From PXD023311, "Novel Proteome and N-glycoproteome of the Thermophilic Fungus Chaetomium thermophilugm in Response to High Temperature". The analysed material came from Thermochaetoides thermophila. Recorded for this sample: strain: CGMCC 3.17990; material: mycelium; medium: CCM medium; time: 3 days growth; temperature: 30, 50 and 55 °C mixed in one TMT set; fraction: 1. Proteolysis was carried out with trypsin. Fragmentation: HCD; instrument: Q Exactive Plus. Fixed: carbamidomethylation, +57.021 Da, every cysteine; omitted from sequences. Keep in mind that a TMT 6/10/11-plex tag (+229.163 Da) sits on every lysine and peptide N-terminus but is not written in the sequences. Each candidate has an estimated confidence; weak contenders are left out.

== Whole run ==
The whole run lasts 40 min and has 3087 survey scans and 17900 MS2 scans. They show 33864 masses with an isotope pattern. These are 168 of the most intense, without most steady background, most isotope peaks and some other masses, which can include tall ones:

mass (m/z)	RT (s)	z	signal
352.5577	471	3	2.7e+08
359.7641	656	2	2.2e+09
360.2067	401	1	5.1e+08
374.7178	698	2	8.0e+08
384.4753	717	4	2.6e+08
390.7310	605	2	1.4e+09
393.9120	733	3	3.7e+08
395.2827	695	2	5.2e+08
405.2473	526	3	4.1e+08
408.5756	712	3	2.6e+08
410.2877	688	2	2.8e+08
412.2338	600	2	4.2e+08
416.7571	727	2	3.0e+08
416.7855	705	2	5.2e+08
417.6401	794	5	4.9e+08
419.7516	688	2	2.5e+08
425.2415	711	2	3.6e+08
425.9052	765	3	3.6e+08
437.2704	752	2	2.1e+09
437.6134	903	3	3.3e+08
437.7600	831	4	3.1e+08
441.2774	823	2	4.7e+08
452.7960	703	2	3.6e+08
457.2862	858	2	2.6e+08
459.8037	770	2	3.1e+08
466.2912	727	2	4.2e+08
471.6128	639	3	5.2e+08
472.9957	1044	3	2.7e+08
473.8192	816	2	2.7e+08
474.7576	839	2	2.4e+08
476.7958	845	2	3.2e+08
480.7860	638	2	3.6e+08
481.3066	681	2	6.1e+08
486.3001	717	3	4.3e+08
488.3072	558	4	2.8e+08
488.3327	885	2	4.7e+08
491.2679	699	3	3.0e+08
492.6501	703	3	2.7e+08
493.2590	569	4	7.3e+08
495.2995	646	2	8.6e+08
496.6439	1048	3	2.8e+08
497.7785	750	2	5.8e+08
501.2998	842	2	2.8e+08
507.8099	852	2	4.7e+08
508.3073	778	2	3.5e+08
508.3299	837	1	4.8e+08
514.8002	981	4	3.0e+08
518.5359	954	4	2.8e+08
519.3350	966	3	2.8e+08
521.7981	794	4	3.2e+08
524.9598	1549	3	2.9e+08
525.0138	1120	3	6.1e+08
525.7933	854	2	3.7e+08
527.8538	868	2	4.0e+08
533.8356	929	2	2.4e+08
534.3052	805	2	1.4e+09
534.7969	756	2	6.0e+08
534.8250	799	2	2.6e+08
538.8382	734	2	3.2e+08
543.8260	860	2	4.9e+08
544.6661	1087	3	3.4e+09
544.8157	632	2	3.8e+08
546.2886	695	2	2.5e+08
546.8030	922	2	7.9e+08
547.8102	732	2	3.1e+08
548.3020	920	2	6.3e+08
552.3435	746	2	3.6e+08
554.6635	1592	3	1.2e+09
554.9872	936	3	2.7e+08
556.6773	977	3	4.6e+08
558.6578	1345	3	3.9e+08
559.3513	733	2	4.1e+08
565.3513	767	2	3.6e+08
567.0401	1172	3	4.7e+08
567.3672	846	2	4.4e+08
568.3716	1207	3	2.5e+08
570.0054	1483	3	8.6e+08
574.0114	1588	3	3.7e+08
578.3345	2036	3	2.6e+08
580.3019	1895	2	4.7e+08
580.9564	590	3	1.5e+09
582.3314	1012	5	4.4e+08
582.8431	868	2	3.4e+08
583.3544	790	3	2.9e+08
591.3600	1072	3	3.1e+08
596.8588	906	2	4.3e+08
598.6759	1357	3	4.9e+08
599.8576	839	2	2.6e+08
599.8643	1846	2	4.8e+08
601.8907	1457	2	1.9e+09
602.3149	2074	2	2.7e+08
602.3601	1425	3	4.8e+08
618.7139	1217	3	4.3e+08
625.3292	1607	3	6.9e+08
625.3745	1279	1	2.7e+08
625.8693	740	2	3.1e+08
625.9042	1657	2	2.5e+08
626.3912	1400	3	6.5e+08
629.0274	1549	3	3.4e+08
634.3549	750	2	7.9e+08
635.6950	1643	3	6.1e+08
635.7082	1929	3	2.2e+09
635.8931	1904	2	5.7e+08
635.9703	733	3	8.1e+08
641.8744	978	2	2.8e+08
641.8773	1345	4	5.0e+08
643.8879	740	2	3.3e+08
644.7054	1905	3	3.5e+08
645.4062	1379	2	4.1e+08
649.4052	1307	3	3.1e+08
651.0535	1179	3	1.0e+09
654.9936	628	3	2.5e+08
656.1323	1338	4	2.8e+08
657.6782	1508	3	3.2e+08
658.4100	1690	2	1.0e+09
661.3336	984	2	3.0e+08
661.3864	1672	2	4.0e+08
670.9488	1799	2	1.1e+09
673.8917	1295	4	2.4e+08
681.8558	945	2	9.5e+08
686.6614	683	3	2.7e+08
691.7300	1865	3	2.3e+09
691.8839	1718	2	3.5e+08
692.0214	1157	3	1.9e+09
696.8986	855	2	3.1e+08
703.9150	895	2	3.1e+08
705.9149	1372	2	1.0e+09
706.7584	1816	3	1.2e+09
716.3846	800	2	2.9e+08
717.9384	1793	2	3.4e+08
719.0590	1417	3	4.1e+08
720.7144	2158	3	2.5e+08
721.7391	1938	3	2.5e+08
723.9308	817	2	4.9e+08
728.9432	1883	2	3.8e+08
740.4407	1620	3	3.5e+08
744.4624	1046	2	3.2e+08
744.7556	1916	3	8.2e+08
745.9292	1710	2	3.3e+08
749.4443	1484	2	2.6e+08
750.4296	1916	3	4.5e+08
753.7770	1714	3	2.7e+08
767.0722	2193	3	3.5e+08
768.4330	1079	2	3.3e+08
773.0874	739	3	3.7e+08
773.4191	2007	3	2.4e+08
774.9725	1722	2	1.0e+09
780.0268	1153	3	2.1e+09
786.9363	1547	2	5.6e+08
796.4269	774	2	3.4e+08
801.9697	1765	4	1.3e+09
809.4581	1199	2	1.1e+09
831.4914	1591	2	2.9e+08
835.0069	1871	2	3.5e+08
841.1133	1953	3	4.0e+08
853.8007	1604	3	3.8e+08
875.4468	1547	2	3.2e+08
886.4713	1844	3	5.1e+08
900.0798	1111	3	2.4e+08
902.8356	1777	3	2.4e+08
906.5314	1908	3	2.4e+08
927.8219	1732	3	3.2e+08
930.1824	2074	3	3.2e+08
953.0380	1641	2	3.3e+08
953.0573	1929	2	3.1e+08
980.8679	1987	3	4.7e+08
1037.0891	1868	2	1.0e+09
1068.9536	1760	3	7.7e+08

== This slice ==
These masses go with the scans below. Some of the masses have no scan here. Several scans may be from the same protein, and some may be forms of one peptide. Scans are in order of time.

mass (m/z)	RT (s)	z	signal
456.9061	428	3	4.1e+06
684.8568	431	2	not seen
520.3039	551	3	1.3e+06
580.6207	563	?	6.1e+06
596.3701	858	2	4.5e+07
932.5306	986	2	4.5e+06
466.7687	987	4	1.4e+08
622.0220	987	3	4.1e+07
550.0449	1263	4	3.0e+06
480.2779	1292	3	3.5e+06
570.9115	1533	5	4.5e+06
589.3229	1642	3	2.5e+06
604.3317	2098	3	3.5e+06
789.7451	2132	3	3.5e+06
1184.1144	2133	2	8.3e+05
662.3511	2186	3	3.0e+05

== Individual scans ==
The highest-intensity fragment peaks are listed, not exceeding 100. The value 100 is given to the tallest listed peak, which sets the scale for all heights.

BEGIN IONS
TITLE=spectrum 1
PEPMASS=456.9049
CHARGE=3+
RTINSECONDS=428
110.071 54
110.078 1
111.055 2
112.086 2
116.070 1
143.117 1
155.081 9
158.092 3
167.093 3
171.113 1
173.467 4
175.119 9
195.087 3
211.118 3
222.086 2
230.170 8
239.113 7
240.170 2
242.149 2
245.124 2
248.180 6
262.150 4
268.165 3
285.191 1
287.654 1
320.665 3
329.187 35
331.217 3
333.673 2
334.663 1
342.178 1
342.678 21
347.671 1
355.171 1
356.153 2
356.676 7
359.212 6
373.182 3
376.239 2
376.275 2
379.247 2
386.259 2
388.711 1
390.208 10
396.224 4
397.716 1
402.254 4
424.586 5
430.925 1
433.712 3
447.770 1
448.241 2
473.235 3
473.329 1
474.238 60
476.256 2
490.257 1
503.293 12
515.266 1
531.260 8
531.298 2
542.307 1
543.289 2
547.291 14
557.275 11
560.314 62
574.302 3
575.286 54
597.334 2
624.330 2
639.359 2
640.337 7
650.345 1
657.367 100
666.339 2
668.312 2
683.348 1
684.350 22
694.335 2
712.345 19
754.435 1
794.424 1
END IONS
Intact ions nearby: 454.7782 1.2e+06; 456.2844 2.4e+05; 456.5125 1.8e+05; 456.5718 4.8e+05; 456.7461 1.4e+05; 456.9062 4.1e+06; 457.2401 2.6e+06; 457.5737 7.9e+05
Putative IDs:
1) EDTHPGIQSR [99%]
From: Lon protease homolog 2, peroxisomal (CTHT_0033370, G0S5R7, Chaetomium thermophilum)
Peak annotations:
657.367 → y6
560.314 → y5
474.238 → b2
575.286 → b3
110.071 → immonium H
329.187 → y6 2+
684.350 → a4
712.345 → b4
547.291 → a3
503.293 → y4
557.275 → b3-H2O
390.208 → y3
155.081 → internal PG
175.119 → y1
230.170 → cleaved tag
239.113 → internal TH
640.337 → y6-NH3
356.676 → b4 2+
359.212 → b1
262.150 → y2
396.224 → internal PGIQ
268.165 → internal PGI
373.182 → y3-NH3
211.118 → internal TH-CO
158.092 → y1-NH3
331.217 → a1
433.712 → b6 2+
245.124 → y2-NH3
639.359 → y6-H2O
448.241 → y8 2+
694.335 → b4-H2O
543.289 → y5-NH3
112.086 → immonium R-NH3
242.149 → internal IQ
388.711 → y7-H2O 2+
490.257 → b7 2+
397.716 → y7 2+
794.424 → y7
347.671 → b4-H2O 2+
171.113 → internal GI
542.307 → y5-H2O
143.117 → internal GI-CO

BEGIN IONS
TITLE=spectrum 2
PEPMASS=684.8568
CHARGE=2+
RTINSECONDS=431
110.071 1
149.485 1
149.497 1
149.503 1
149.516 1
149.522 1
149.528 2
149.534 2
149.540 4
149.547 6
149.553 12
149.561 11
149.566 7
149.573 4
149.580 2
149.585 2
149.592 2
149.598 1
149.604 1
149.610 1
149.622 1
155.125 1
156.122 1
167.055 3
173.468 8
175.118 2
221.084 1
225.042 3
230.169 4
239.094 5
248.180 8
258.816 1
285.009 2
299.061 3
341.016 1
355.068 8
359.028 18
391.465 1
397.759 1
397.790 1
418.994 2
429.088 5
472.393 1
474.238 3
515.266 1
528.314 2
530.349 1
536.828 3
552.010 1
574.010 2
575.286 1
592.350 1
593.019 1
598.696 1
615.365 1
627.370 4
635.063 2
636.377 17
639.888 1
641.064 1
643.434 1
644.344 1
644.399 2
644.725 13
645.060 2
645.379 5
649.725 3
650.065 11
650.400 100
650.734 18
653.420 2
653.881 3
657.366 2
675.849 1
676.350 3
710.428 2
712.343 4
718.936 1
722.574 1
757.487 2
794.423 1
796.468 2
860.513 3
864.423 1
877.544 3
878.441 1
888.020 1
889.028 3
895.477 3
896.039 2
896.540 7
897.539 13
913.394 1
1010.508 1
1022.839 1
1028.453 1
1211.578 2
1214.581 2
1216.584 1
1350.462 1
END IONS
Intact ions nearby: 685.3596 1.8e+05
The same neutral mass as scan 1, at another charge and at about the same time. Recurring here: that scan's b2, b3, b4, y1, y6 and y7.
Putative IDs:
1) EDTHPGIQSR [90%]
From: Lon protease homolog 2, peroxisomal (CTHT_0033370, G0S5R7, Chaetomium thermophilum)
Peak annotations:
230.169 → cleaved tag
712.343 → b4
474.238 → b2
895.477 → y8
657.366 → y6
175.118 → y1
110.071 → immonium H
575.286 → b3
675.849 → parent-H2O 2+
878.441 → y8-NH3
794.423 → y7

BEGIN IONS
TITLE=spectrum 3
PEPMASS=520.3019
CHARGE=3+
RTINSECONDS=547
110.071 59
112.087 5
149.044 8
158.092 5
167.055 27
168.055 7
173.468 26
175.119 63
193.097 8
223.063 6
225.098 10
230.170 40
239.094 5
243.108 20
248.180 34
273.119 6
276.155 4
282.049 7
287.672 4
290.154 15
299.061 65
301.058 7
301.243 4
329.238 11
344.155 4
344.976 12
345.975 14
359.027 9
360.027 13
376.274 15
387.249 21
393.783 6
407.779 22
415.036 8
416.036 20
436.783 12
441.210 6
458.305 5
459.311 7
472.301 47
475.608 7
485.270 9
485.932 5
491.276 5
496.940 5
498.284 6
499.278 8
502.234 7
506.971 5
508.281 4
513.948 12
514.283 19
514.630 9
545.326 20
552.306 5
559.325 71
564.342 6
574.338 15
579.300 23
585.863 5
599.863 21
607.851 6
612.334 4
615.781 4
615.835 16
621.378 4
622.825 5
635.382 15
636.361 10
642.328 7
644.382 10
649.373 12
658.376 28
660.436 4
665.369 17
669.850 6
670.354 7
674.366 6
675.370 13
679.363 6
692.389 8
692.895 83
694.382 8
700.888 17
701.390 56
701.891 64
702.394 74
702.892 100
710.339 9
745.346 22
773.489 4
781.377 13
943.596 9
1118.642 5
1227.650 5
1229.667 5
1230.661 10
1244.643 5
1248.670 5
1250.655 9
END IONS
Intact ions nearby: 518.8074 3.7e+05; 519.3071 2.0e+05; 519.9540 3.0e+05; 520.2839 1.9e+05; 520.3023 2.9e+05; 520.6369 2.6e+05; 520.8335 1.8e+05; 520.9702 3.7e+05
Putative IDs:
1) VQKPESAADR [95%]
From: Putative U4/U6 small nuclear ribonucleoprotein (CTHT_0002950, G0RZH2, Chaetomium thermophilum)
Peak annotations:
692.895 → b9 2+
175.119 → y1
230.170 → cleaved tag
745.346 → y7
407.779 → b3 2+
599.863 → b7 2+
615.835 → y9 2+
635.382 → b8 2+
329.238 → b1
1230.661 → y9
514.630 → parent-NH3 3+
564.342 → b6 2+
273.119 → y2-NH3
112.087 → immonium R-NH3
158.092 → y1-NH3
344.155 → y3-NH3
301.243 → a1

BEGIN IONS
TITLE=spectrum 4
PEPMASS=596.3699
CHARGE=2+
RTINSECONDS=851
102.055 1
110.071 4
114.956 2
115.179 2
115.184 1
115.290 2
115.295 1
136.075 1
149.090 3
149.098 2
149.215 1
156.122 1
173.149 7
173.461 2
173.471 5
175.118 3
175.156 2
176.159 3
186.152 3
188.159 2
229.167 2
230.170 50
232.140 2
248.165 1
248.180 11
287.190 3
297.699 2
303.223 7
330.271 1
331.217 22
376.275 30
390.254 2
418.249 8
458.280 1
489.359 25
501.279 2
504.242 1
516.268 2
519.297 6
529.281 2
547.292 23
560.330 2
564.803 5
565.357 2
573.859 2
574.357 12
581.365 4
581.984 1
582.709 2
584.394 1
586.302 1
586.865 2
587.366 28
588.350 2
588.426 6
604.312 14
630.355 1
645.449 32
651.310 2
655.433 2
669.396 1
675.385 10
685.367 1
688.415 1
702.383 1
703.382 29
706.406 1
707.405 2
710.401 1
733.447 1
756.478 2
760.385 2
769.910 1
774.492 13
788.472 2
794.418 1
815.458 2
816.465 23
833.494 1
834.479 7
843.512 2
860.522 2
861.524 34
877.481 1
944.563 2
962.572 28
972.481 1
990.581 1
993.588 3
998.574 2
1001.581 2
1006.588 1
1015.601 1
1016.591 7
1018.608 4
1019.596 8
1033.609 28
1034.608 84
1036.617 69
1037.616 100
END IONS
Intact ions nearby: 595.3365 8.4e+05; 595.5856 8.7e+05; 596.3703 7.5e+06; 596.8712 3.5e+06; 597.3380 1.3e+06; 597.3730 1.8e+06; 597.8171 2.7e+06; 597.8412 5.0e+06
Putative IDs:
1) TSEGVLK [99%]
From: Lysine decarboxylase-like protein (CTHT_0028220, G0S7I1, Chaetomium thermophilum)
Peak annotations:
230.170 → cleaved tag
861.524 → y6
645.449 → y4
376.275 → y1
703.382 → b5
587.366 → parent-H2O 2+
489.359 → y2
816.465 → b6
547.292 → b3
331.217 → b1
604.312 → b4
774.492 → y5
675.385 → a5
418.249 → b2
303.223 → a1
519.297 → a3
588.426 → y3
756.478 → y5-H2O
390.254 → a2
529.281 → b3-H2O
788.472 → a6
843.512 → y6-H2O
102.055 → immonium E
586.302 → b4-H2O
685.367 → b5-H2O

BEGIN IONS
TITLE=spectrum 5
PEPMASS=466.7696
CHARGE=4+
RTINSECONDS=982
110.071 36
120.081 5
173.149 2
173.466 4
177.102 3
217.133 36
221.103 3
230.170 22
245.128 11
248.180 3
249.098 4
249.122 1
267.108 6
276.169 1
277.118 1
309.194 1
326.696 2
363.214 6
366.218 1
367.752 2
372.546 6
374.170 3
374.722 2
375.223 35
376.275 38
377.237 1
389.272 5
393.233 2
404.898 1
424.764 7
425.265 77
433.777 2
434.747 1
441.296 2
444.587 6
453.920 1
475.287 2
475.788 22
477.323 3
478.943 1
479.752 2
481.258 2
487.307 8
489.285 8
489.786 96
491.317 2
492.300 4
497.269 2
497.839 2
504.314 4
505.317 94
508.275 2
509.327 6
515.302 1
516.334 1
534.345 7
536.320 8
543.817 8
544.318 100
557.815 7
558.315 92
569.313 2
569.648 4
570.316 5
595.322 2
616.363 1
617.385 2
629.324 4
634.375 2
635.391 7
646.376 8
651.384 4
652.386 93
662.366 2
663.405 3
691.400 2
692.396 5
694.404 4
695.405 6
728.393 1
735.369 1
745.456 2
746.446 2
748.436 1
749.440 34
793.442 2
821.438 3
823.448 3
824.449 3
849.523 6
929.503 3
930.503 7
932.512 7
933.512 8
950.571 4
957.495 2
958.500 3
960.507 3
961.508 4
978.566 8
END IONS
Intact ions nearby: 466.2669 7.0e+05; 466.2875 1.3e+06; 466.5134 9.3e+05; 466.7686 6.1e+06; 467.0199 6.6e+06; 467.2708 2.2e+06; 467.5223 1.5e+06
Putative IDs:
1) FKDEHPFEK [99%]
From: Autophagy-related protein (CTHT_0004990, G0RY09, Chaetomium thermophilum)
Peak annotations:
489.786 → b4 2+
505.317 → y2
652.386 → y3
558.315 → b5 2+
425.265 → b3 2+
376.275 → y1
110.071 → immonium H
217.133 → internal PF-CO
375.223 → y4 2+
749.440 → y4
230.170 → cleaved tag
245.128 → internal PF
487.307 → y2-H2O
978.566 → b4
849.523 → b3
267.108 → internal EH
372.546 → b5 3+
120.081 → immonium F
249.098 → internal EH-H2O
950.571 → a4
374.170 → internal PFE
634.375 → y3-H2O
326.696 → y3 2+
508.275 → y6 2+
367.752 → b2 2+
366.218 → y4-H2O 2+
277.118 → internal FE
404.898 → b6 3+
249.122 → internal FE-CO
377.237 → b1
434.747 → y5-H2O 2+
453.920 → b7 3+

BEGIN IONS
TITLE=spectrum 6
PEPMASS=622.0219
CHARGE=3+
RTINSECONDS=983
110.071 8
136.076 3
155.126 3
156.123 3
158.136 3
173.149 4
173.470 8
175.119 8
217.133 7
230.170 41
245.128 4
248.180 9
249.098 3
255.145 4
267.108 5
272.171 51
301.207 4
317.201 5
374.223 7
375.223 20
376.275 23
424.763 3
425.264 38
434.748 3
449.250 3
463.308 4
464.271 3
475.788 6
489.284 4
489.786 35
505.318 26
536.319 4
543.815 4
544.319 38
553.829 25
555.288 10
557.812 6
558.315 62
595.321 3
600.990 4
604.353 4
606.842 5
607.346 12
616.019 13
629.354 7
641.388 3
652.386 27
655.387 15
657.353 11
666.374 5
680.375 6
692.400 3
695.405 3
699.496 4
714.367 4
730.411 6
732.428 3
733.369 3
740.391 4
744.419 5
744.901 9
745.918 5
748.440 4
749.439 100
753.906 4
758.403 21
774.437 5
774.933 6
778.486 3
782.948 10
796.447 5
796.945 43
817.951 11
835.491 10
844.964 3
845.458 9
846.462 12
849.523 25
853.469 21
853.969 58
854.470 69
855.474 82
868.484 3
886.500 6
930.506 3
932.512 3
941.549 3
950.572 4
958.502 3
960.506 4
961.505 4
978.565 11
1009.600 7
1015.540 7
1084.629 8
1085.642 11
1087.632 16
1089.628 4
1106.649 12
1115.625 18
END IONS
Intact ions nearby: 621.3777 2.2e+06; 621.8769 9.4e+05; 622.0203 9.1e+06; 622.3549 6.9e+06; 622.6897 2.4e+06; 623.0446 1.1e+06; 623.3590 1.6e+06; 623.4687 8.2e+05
The same neutral mass as scan 5, at another charge and at about the same time. The peaks in common include that scan's b4, b4 2+, b5 2+, y1, y2, y3, y4 and y4 2+.
Putative IDs:
1) FKDEHPFEK [99%]
From: Autophagy-related protein (CTHT_0004990, G0RY09, Chaetomium thermophilum)
Peak annotations:
749.439 → y4
558.315 → b5 2+
230.170 → cleaved tag
425.264 → b3 2+
489.786 → b4 2+
652.386 → y3
505.318 → y2
849.523 → b3
376.275 → y1
375.223 → y4 2+
1115.625 → b5
1087.632 → a5
616.019 → parent-H2O 3+
978.565 → b4
744.901 → b8 2+
110.071 → immonium H
1015.540 → y6
886.500 → y5
680.375 → b7 2+
606.842 → b6 2+
744.419 → y8 2+
950.572 → a4
868.484 → y5-H2O
434.748 → y5-H2O 2+

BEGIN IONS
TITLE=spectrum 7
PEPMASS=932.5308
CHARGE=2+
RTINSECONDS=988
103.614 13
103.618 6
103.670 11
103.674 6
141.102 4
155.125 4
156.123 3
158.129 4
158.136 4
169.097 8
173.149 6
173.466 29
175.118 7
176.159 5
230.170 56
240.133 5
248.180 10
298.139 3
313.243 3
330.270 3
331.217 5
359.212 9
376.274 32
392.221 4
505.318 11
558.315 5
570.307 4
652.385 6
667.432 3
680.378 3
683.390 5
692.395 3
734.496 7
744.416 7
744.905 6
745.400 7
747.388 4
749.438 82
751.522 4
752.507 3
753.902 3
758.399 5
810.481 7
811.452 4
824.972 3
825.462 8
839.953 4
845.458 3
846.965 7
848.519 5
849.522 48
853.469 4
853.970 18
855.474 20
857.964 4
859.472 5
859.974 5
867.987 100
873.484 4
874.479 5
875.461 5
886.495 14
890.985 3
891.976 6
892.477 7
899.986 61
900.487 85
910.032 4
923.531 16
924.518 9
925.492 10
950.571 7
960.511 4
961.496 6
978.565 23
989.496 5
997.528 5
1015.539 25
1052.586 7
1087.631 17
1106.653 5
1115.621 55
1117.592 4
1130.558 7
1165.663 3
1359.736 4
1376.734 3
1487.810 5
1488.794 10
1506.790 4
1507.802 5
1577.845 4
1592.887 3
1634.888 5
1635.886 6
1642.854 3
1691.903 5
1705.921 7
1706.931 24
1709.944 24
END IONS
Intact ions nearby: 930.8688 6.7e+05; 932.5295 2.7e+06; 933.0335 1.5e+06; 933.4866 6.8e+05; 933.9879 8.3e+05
Same neutral mass as scan 5, in a different charge state and at about the same time. Shared peaks include scan 5's b3, b4, b5 2+, y1, y2, y3 and y4.
Putative IDs:
1) FKDEHPFEK [99%]
From: Autophagy-related protein (CTHT_0004990, G0RY09, Chaetomium thermophilum)
Peak annotations:
749.438 → y4
230.170 → cleaved tag
1115.621 → b5
849.522 → b3
376.274 → y1
1015.539 → y6
978.565 → b4
1087.631 → a5
923.531 → parent-H2O 2+
886.495 → y5
505.318 → y2
1488.794 → b8
950.571 → a4
734.496 → b2
1130.558 → y7
745.400 → b8 2+ 13C
744.416 → y8 2+
744.905 → b8 2+
652.385 → y3
1487.810 → y8
558.315 → b5 2+
997.528 → y6-H2O
1359.736 → b7
680.378 → b7 2+

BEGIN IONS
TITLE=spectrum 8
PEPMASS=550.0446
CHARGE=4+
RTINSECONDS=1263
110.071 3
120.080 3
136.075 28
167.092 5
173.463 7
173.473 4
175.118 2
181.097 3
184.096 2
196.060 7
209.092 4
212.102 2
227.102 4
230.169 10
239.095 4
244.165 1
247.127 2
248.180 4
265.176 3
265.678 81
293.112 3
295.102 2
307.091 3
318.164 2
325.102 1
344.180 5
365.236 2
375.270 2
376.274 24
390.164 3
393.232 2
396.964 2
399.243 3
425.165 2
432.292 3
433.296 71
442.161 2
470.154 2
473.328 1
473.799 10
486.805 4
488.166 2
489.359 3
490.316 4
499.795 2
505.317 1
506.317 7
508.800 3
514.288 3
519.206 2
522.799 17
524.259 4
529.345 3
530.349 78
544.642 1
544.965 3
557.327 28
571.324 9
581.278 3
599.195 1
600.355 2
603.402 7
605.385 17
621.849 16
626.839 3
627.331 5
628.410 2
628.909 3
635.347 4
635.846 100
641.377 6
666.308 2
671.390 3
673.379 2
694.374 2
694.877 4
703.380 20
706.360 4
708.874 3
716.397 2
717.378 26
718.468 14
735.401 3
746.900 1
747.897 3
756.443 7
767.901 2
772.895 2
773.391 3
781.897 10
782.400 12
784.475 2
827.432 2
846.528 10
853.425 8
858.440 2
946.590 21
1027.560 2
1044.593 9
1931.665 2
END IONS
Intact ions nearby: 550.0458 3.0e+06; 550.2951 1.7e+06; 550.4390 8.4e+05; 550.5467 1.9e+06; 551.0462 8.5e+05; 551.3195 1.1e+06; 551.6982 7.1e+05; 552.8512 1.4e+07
Putative IDs: no peptide assigned

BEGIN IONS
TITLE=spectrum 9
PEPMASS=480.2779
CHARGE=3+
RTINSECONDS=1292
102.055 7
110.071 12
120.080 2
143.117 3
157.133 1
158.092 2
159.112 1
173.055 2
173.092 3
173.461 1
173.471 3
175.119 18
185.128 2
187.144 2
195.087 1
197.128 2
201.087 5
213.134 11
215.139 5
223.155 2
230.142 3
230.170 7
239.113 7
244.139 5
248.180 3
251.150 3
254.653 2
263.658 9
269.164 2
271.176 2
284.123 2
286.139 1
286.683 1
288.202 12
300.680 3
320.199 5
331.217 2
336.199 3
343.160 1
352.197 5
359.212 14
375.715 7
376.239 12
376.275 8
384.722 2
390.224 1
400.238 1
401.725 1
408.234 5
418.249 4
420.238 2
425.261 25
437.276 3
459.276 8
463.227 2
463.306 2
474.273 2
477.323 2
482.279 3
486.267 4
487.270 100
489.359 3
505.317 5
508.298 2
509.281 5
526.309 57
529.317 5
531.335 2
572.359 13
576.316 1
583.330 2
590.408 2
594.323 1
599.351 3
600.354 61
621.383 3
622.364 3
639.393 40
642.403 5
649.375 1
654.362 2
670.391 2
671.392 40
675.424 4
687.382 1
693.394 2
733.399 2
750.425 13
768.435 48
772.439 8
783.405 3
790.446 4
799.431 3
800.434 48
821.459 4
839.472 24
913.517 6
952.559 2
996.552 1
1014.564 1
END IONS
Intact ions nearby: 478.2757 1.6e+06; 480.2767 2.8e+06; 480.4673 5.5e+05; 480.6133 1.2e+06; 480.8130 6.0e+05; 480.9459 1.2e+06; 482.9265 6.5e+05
Putative IDs:
1) EQLAELTHLR [99%]
From: Spindle assembly checkpoint component MAD1 (CTHT_0036630, G0S7K4, Chaetomium thermophilum)
Peak annotations:
487.270 → b2
600.354 → b3
526.309 → y4
768.435 → y6
800.434 → b5
639.393 → y5
671.392 → b4
425.261 → y3
839.472 → y7
175.119 → y1
359.212 → b1
572.359 → a3
750.425 → y6-H2O
288.202 → y2
110.071 → immonium H
213.134 → y3 2+
263.658 → y4 2+
772.439 → a5
459.276 → a2
102.055 → immonium E
230.170 → cleaved tag
375.715 → y6-H2O 2+
239.113 → internal TH
913.517 → b6
201.087 → internal AE
408.234 → y3-NH3
352.197 → internal LTH
509.281 → y4-NH3
320.199 → y5 2+
215.139 → internal LT
821.459 → y7-H2O
621.383 → y5-H2O
251.150 → internal HL
173.092 → internal AE-CO
783.405 → b5-NH3
622.364 → y5-NH3
185.128 → internal LA
508.298 → y4-H2O
223.155 → internal HL-CO
583.330 → b3-NH3
952.559 → y8
474.273 → parent-H2O 3+
654.362 → b4-NH3
271.176 → y2-NH3
331.217 → a1
384.722 → y6 2+
187.144 → internal LT-CO
420.238 → y7 2+
158.092 → y1-NH3
197.128 → internal LT-H2O
254.653 → y4-H2O 2+
157.133 → internal LA-CO
996.552 → b7-H2O
1014.564 → b7
576.316 → b8 2+

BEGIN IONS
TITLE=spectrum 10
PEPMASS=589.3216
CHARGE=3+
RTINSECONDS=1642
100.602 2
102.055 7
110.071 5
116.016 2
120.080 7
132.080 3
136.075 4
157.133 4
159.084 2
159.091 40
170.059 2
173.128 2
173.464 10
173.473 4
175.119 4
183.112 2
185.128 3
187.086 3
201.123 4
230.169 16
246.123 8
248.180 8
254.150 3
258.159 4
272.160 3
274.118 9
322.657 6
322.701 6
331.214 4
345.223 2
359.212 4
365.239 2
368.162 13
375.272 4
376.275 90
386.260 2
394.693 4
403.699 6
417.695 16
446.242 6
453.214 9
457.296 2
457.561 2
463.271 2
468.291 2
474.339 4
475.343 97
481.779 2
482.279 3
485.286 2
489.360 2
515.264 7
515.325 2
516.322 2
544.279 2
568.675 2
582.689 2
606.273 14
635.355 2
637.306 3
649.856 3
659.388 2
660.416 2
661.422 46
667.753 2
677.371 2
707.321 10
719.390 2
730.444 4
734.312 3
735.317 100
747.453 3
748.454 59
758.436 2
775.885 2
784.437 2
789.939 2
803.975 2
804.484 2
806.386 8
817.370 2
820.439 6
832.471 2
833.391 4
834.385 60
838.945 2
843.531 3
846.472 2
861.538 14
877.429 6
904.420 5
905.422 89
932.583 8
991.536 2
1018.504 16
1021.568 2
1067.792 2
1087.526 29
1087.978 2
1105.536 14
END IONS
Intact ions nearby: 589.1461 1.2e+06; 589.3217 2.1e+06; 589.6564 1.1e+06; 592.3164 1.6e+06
Putative IDs:
1) ESCEVALSWVK [99%]
From: Lon protease homolog 2, peroxisomal (CTHT_0033370, G0S5R7, Chaetomium thermophilum)
Peak annotations:
735.317 → b4
475.343 → y2
376.275 → y1
905.422 → b6
834.385 → b5
748.454 → y4
661.422 → y3
159.091 → immonium W
1087.526 → b8-H2O
1018.504 → b7
230.169 → cleaved tag
861.538 → y5
606.273 → b3
1105.536 → b8
707.321 → a4
274.118 → internal SW
246.123 → internal SW-CO
806.386 → a5
932.583 → y6
102.055 → immonium E
877.429 → a6
322.701 → y3-NH3 2+
446.242 → b2
730.444 → y4-H2O
359.212 → b1
331.214 → y3 2+
157.133 → internal AL-CO
201.123 → internal LS
254.150 → internal ALS-H2O
843.531 → y5-H2O
185.128 → internal AL
272.160 → internal ALS
516.322 → y7 2+
183.112 → internal LS-H2O
173.128 → internal LS-CO

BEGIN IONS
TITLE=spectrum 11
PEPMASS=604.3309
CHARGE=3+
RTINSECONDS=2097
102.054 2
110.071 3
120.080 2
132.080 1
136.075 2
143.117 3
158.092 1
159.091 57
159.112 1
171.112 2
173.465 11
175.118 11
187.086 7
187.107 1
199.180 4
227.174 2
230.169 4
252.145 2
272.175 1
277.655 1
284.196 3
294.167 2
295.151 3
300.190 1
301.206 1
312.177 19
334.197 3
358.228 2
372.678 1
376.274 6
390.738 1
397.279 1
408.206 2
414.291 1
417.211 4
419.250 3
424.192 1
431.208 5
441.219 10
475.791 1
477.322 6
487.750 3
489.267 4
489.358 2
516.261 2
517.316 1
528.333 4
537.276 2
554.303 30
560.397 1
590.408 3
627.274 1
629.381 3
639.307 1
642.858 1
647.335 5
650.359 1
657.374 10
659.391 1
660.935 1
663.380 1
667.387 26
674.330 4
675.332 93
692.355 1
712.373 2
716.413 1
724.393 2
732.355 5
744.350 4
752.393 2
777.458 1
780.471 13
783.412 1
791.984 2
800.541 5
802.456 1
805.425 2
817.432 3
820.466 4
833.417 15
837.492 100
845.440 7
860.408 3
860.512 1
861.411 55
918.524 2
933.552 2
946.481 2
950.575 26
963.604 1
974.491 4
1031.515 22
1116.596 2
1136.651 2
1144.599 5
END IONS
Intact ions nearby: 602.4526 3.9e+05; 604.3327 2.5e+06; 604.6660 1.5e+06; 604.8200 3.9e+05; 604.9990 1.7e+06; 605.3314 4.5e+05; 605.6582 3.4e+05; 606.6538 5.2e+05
Putative IDs:
1) GAMDAWLGLILEHR [99%]
From: mRNA 3'-end-processing protein RNA14 (CTHT_0016880, G0S2D8, Chaetomium thermophilum)
Peak annotations:
837.492 → y7
675.332 → b5
159.091 → immonium W
861.411 → b6
554.303 → y4
667.387 → y5
950.575 → y8
1031.515 → b8
312.177 → y2
833.417 → a6
780.471 → y6
175.118 → y1
441.219 → y3
1144.599 → b9
647.335 → a5
974.491 → b7
230.169 → cleaved tag
820.466 → y7-NH3
199.180 → internal LI-CO
489.267 → b3
284.196 → internal LGL
143.117 → internal LG-CO
110.071 → immonium H
419.250 → y7 2+
295.151 → y2-NH3
334.197 → y5 2+
1136.651 → y9
358.228 → b2
171.112 → internal LG
537.276 → y4-NH3
1116.596 → a9
227.174 → internal LI
294.167 → y2-H2O
102.054 → immonium E
933.552 → y8-NH3
475.791 → y8 2+
424.192 → y3-NH3
397.279 → internal LGLI
277.655 → y4 2+
390.738 → y6 2+
650.359 → y5-NH3
158.092 → y1-NH3

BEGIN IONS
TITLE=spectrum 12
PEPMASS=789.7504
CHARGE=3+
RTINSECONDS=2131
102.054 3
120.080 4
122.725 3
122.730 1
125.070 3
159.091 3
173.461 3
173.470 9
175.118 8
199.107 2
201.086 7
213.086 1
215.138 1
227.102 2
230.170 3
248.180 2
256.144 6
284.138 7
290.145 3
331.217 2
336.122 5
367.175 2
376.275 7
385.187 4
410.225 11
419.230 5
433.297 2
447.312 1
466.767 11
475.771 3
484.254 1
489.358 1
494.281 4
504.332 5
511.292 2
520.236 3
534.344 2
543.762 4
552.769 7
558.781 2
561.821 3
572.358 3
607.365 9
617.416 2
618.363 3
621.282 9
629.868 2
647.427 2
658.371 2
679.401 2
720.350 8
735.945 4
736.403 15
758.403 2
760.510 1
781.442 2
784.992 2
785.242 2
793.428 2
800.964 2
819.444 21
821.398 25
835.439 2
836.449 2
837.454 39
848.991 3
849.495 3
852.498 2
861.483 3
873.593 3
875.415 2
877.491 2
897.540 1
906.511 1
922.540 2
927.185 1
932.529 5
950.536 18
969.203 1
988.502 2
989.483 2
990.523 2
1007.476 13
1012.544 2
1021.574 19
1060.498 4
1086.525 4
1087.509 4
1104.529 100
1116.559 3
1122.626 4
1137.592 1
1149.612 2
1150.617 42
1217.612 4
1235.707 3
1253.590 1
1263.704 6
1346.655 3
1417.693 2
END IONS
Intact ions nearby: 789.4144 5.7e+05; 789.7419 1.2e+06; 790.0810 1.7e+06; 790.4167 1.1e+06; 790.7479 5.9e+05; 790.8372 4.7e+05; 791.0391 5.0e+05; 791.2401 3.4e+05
Putative IDs:
1) TYLETLAEIPWTVTTEDR [90%]
From: Lon protease homolog 2, peroxisomal (CTHT_0033370, G0S5R7, Chaetomium thermophilum)
Peak annotations:
1104.529 → y9
1150.617 → b8
837.454 → b5
821.398 → y7
819.444 → b5-H2O
1021.574 → b7
950.536 → b6
736.403 → b4
1007.476 → y8
621.282 → y5
607.365 → b3
720.350 → y6
175.118 → y1
284.138 → internal PW
201.086 → internal AE
552.769 → y9 2+
256.144 → internal PW-CO
1263.704 → b9
932.529 → b6-H2O
385.187 → internal PWT
494.281 → b2
1087.509 → y9-NH3
1217.612 → y10
1122.626 → a8
543.762 → y9-H2O 2+
1086.525 → y9-H2O
290.145 → y2
230.170 → cleaved tag
520.236 → y4
102.054 → immonium E
159.091 → immonium W
1235.707 → a9
1346.655 → y11
367.175 → internal PWT-H2O
922.540 → a6
1417.693 → y12
331.217 → b1
484.254 → internal PWTV
215.138 → internal TL

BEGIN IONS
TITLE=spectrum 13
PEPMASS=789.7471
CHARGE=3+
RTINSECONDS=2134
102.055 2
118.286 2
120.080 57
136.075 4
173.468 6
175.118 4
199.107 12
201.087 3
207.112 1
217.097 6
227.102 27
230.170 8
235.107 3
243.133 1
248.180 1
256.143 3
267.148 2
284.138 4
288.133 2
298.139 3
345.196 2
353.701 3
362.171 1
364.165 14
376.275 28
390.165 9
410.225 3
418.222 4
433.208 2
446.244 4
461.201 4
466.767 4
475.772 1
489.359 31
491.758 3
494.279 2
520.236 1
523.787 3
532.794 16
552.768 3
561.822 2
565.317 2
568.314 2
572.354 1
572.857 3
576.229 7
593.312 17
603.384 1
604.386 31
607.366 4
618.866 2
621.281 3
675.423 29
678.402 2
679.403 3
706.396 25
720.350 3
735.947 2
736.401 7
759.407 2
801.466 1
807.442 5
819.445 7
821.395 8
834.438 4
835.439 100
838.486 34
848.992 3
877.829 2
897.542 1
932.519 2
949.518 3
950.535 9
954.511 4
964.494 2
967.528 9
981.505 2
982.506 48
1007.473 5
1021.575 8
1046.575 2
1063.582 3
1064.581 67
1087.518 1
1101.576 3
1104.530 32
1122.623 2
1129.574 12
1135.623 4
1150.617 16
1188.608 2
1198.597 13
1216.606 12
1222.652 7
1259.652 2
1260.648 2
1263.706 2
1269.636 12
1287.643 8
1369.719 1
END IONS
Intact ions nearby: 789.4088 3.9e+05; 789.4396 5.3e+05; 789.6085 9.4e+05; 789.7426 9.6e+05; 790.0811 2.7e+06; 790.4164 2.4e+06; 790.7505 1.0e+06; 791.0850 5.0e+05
The same precursor as scan 12 and at about the same time. The peaks in common include that scan's y1, y4, y5, y6, y7, y8, y9 and y9 2+.
Putative IDs:
1) TYLETLAEIPWTVTTEDR [90%]
From: Lon protease homolog 2, peroxisomal (CTHT_0033370, G0S5R7, Chaetomium thermophilum)
Peak annotations:
1104.530 → y9
1150.617 → b8
950.535 → b6
1021.575 → b7
821.395 → y7
230.170 → cleaved tag
736.401 → b4
819.445 → b5-H2O
1007.473 → y8
175.118 → y1
607.366 → b3
136.075 → immonium Y
621.281 → y5
720.350 → y6
552.768 → y9 2+
102.055 → immonium E
932.519 → b6-H2O
1263.706 → b9
1122.623 → a8
494.279 → b2
520.236 → y4

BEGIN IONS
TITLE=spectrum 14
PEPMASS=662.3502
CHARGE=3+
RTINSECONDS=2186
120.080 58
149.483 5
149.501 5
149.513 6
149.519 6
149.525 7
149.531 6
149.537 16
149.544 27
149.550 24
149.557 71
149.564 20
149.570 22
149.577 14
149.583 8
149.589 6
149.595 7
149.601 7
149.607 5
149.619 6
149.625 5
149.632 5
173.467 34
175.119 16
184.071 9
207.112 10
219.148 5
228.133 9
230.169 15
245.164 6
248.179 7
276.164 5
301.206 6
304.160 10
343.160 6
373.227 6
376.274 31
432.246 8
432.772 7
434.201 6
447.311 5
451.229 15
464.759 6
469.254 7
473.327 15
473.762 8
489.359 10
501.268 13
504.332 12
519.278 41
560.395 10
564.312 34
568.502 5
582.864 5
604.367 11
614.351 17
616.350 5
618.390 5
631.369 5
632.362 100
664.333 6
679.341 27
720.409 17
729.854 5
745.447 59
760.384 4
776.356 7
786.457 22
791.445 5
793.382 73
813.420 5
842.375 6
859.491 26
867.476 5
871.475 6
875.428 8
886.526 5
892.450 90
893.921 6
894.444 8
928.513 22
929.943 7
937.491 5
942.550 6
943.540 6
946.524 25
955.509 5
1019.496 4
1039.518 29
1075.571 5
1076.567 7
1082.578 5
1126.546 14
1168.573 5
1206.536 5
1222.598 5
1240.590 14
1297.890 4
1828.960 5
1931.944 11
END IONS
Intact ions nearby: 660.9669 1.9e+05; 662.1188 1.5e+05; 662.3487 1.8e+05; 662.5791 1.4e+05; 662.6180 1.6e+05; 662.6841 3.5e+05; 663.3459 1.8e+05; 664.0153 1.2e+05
Putative IDs:
1) AMSILNSFVNDIFER [99%]
From: Histone H2B (CTHT_0048210, G0SAY2, Chaetomium thermophilum)
Peak annotations:
632.362 → b4
892.450 → y7
793.382 → y6
745.447 → b5
120.080 → immonium F
519.278 → b3
564.312 → y4
1039.518 → y8
679.341 → y5
859.491 → b6
946.524 → b7
928.513 → b7-H2O
614.351 → b4-H2O
175.119 → y1
230.169 → cleaved tag
451.229 → y3
1126.546 → y9
1240.590 → y10
501.268 → b3-H2O
604.367 → a4
304.160 → y2
228.133 → internal LN
875.428 → y7-NH3
432.246 → b2
776.356 → y6-NH3
1076.567 → b8-NH3
343.160 → internal NDI
434.201 → y3-NH3
301.206 → b1
1075.571 → b8-H2O

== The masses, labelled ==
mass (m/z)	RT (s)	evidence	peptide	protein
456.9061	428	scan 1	EDTHPGIQSR	Lon protease homolog 2, peroxisomal (G0S5R7)
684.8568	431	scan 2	EDTHPGIQSR	Lon protease homolog 2, peroxisomal (G0S5R7)
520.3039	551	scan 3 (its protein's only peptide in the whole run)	VQKPESAADR	Putative U4/U6 small nuclear ribonucleoprotein (G0RZH2) (rests on one peptide)
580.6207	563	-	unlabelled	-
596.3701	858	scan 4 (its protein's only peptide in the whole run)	TSEGVLK	Lysine decarboxylase-like protein (G0S7I1) (rests on one peptide)
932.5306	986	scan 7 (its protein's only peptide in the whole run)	FKDEHPFEK	Autophagy-related protein (G0RY09) (rests on one peptide)
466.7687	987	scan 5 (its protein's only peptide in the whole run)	FKDEHPFEK	Autophagy-related protein (G0RY09) (rests on one peptide)
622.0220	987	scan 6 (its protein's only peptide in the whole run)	FKDEHPFEK	Autophagy-related protein (G0RY09) (rests on one peptide)
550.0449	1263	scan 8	unlabelled	-
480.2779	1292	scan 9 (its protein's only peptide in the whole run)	EQLAELTHLR	Spindle assembly checkpoint component MAD1 (G0S7K4) (rests on one peptide)
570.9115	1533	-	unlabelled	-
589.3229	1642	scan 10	ESCEVALSWVK	Lon protease homolog 2, peroxisomal (G0S5R7)
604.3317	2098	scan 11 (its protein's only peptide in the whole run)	GAMDAWLGLILEHR	mRNA 3'-end-processing protein RNA14 (G0S2D8) (rests on one peptide)
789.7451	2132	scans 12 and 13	TYLETLAEIPWTVTTEDR	Lon protease homolog 2, peroxisomal (G0S5R7)
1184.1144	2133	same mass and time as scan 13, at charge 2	TYLETLAEIPWTVTTEDR	Lon protease homolog 2, peroxisomal (G0S5R7)
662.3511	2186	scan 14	AMSILNSFVNDIFER	Histone H2B (G0SAY2)

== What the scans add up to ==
- Scans 1, 2, 10, 12 and 13: 3 peptides of Lon protease homolog 2, peroxisomal (CTHT_0033370, G0S5R7, Chaetomium thermophilum). These scans cover residues 380-397, 797-807 and 944-953 of its 954 residues.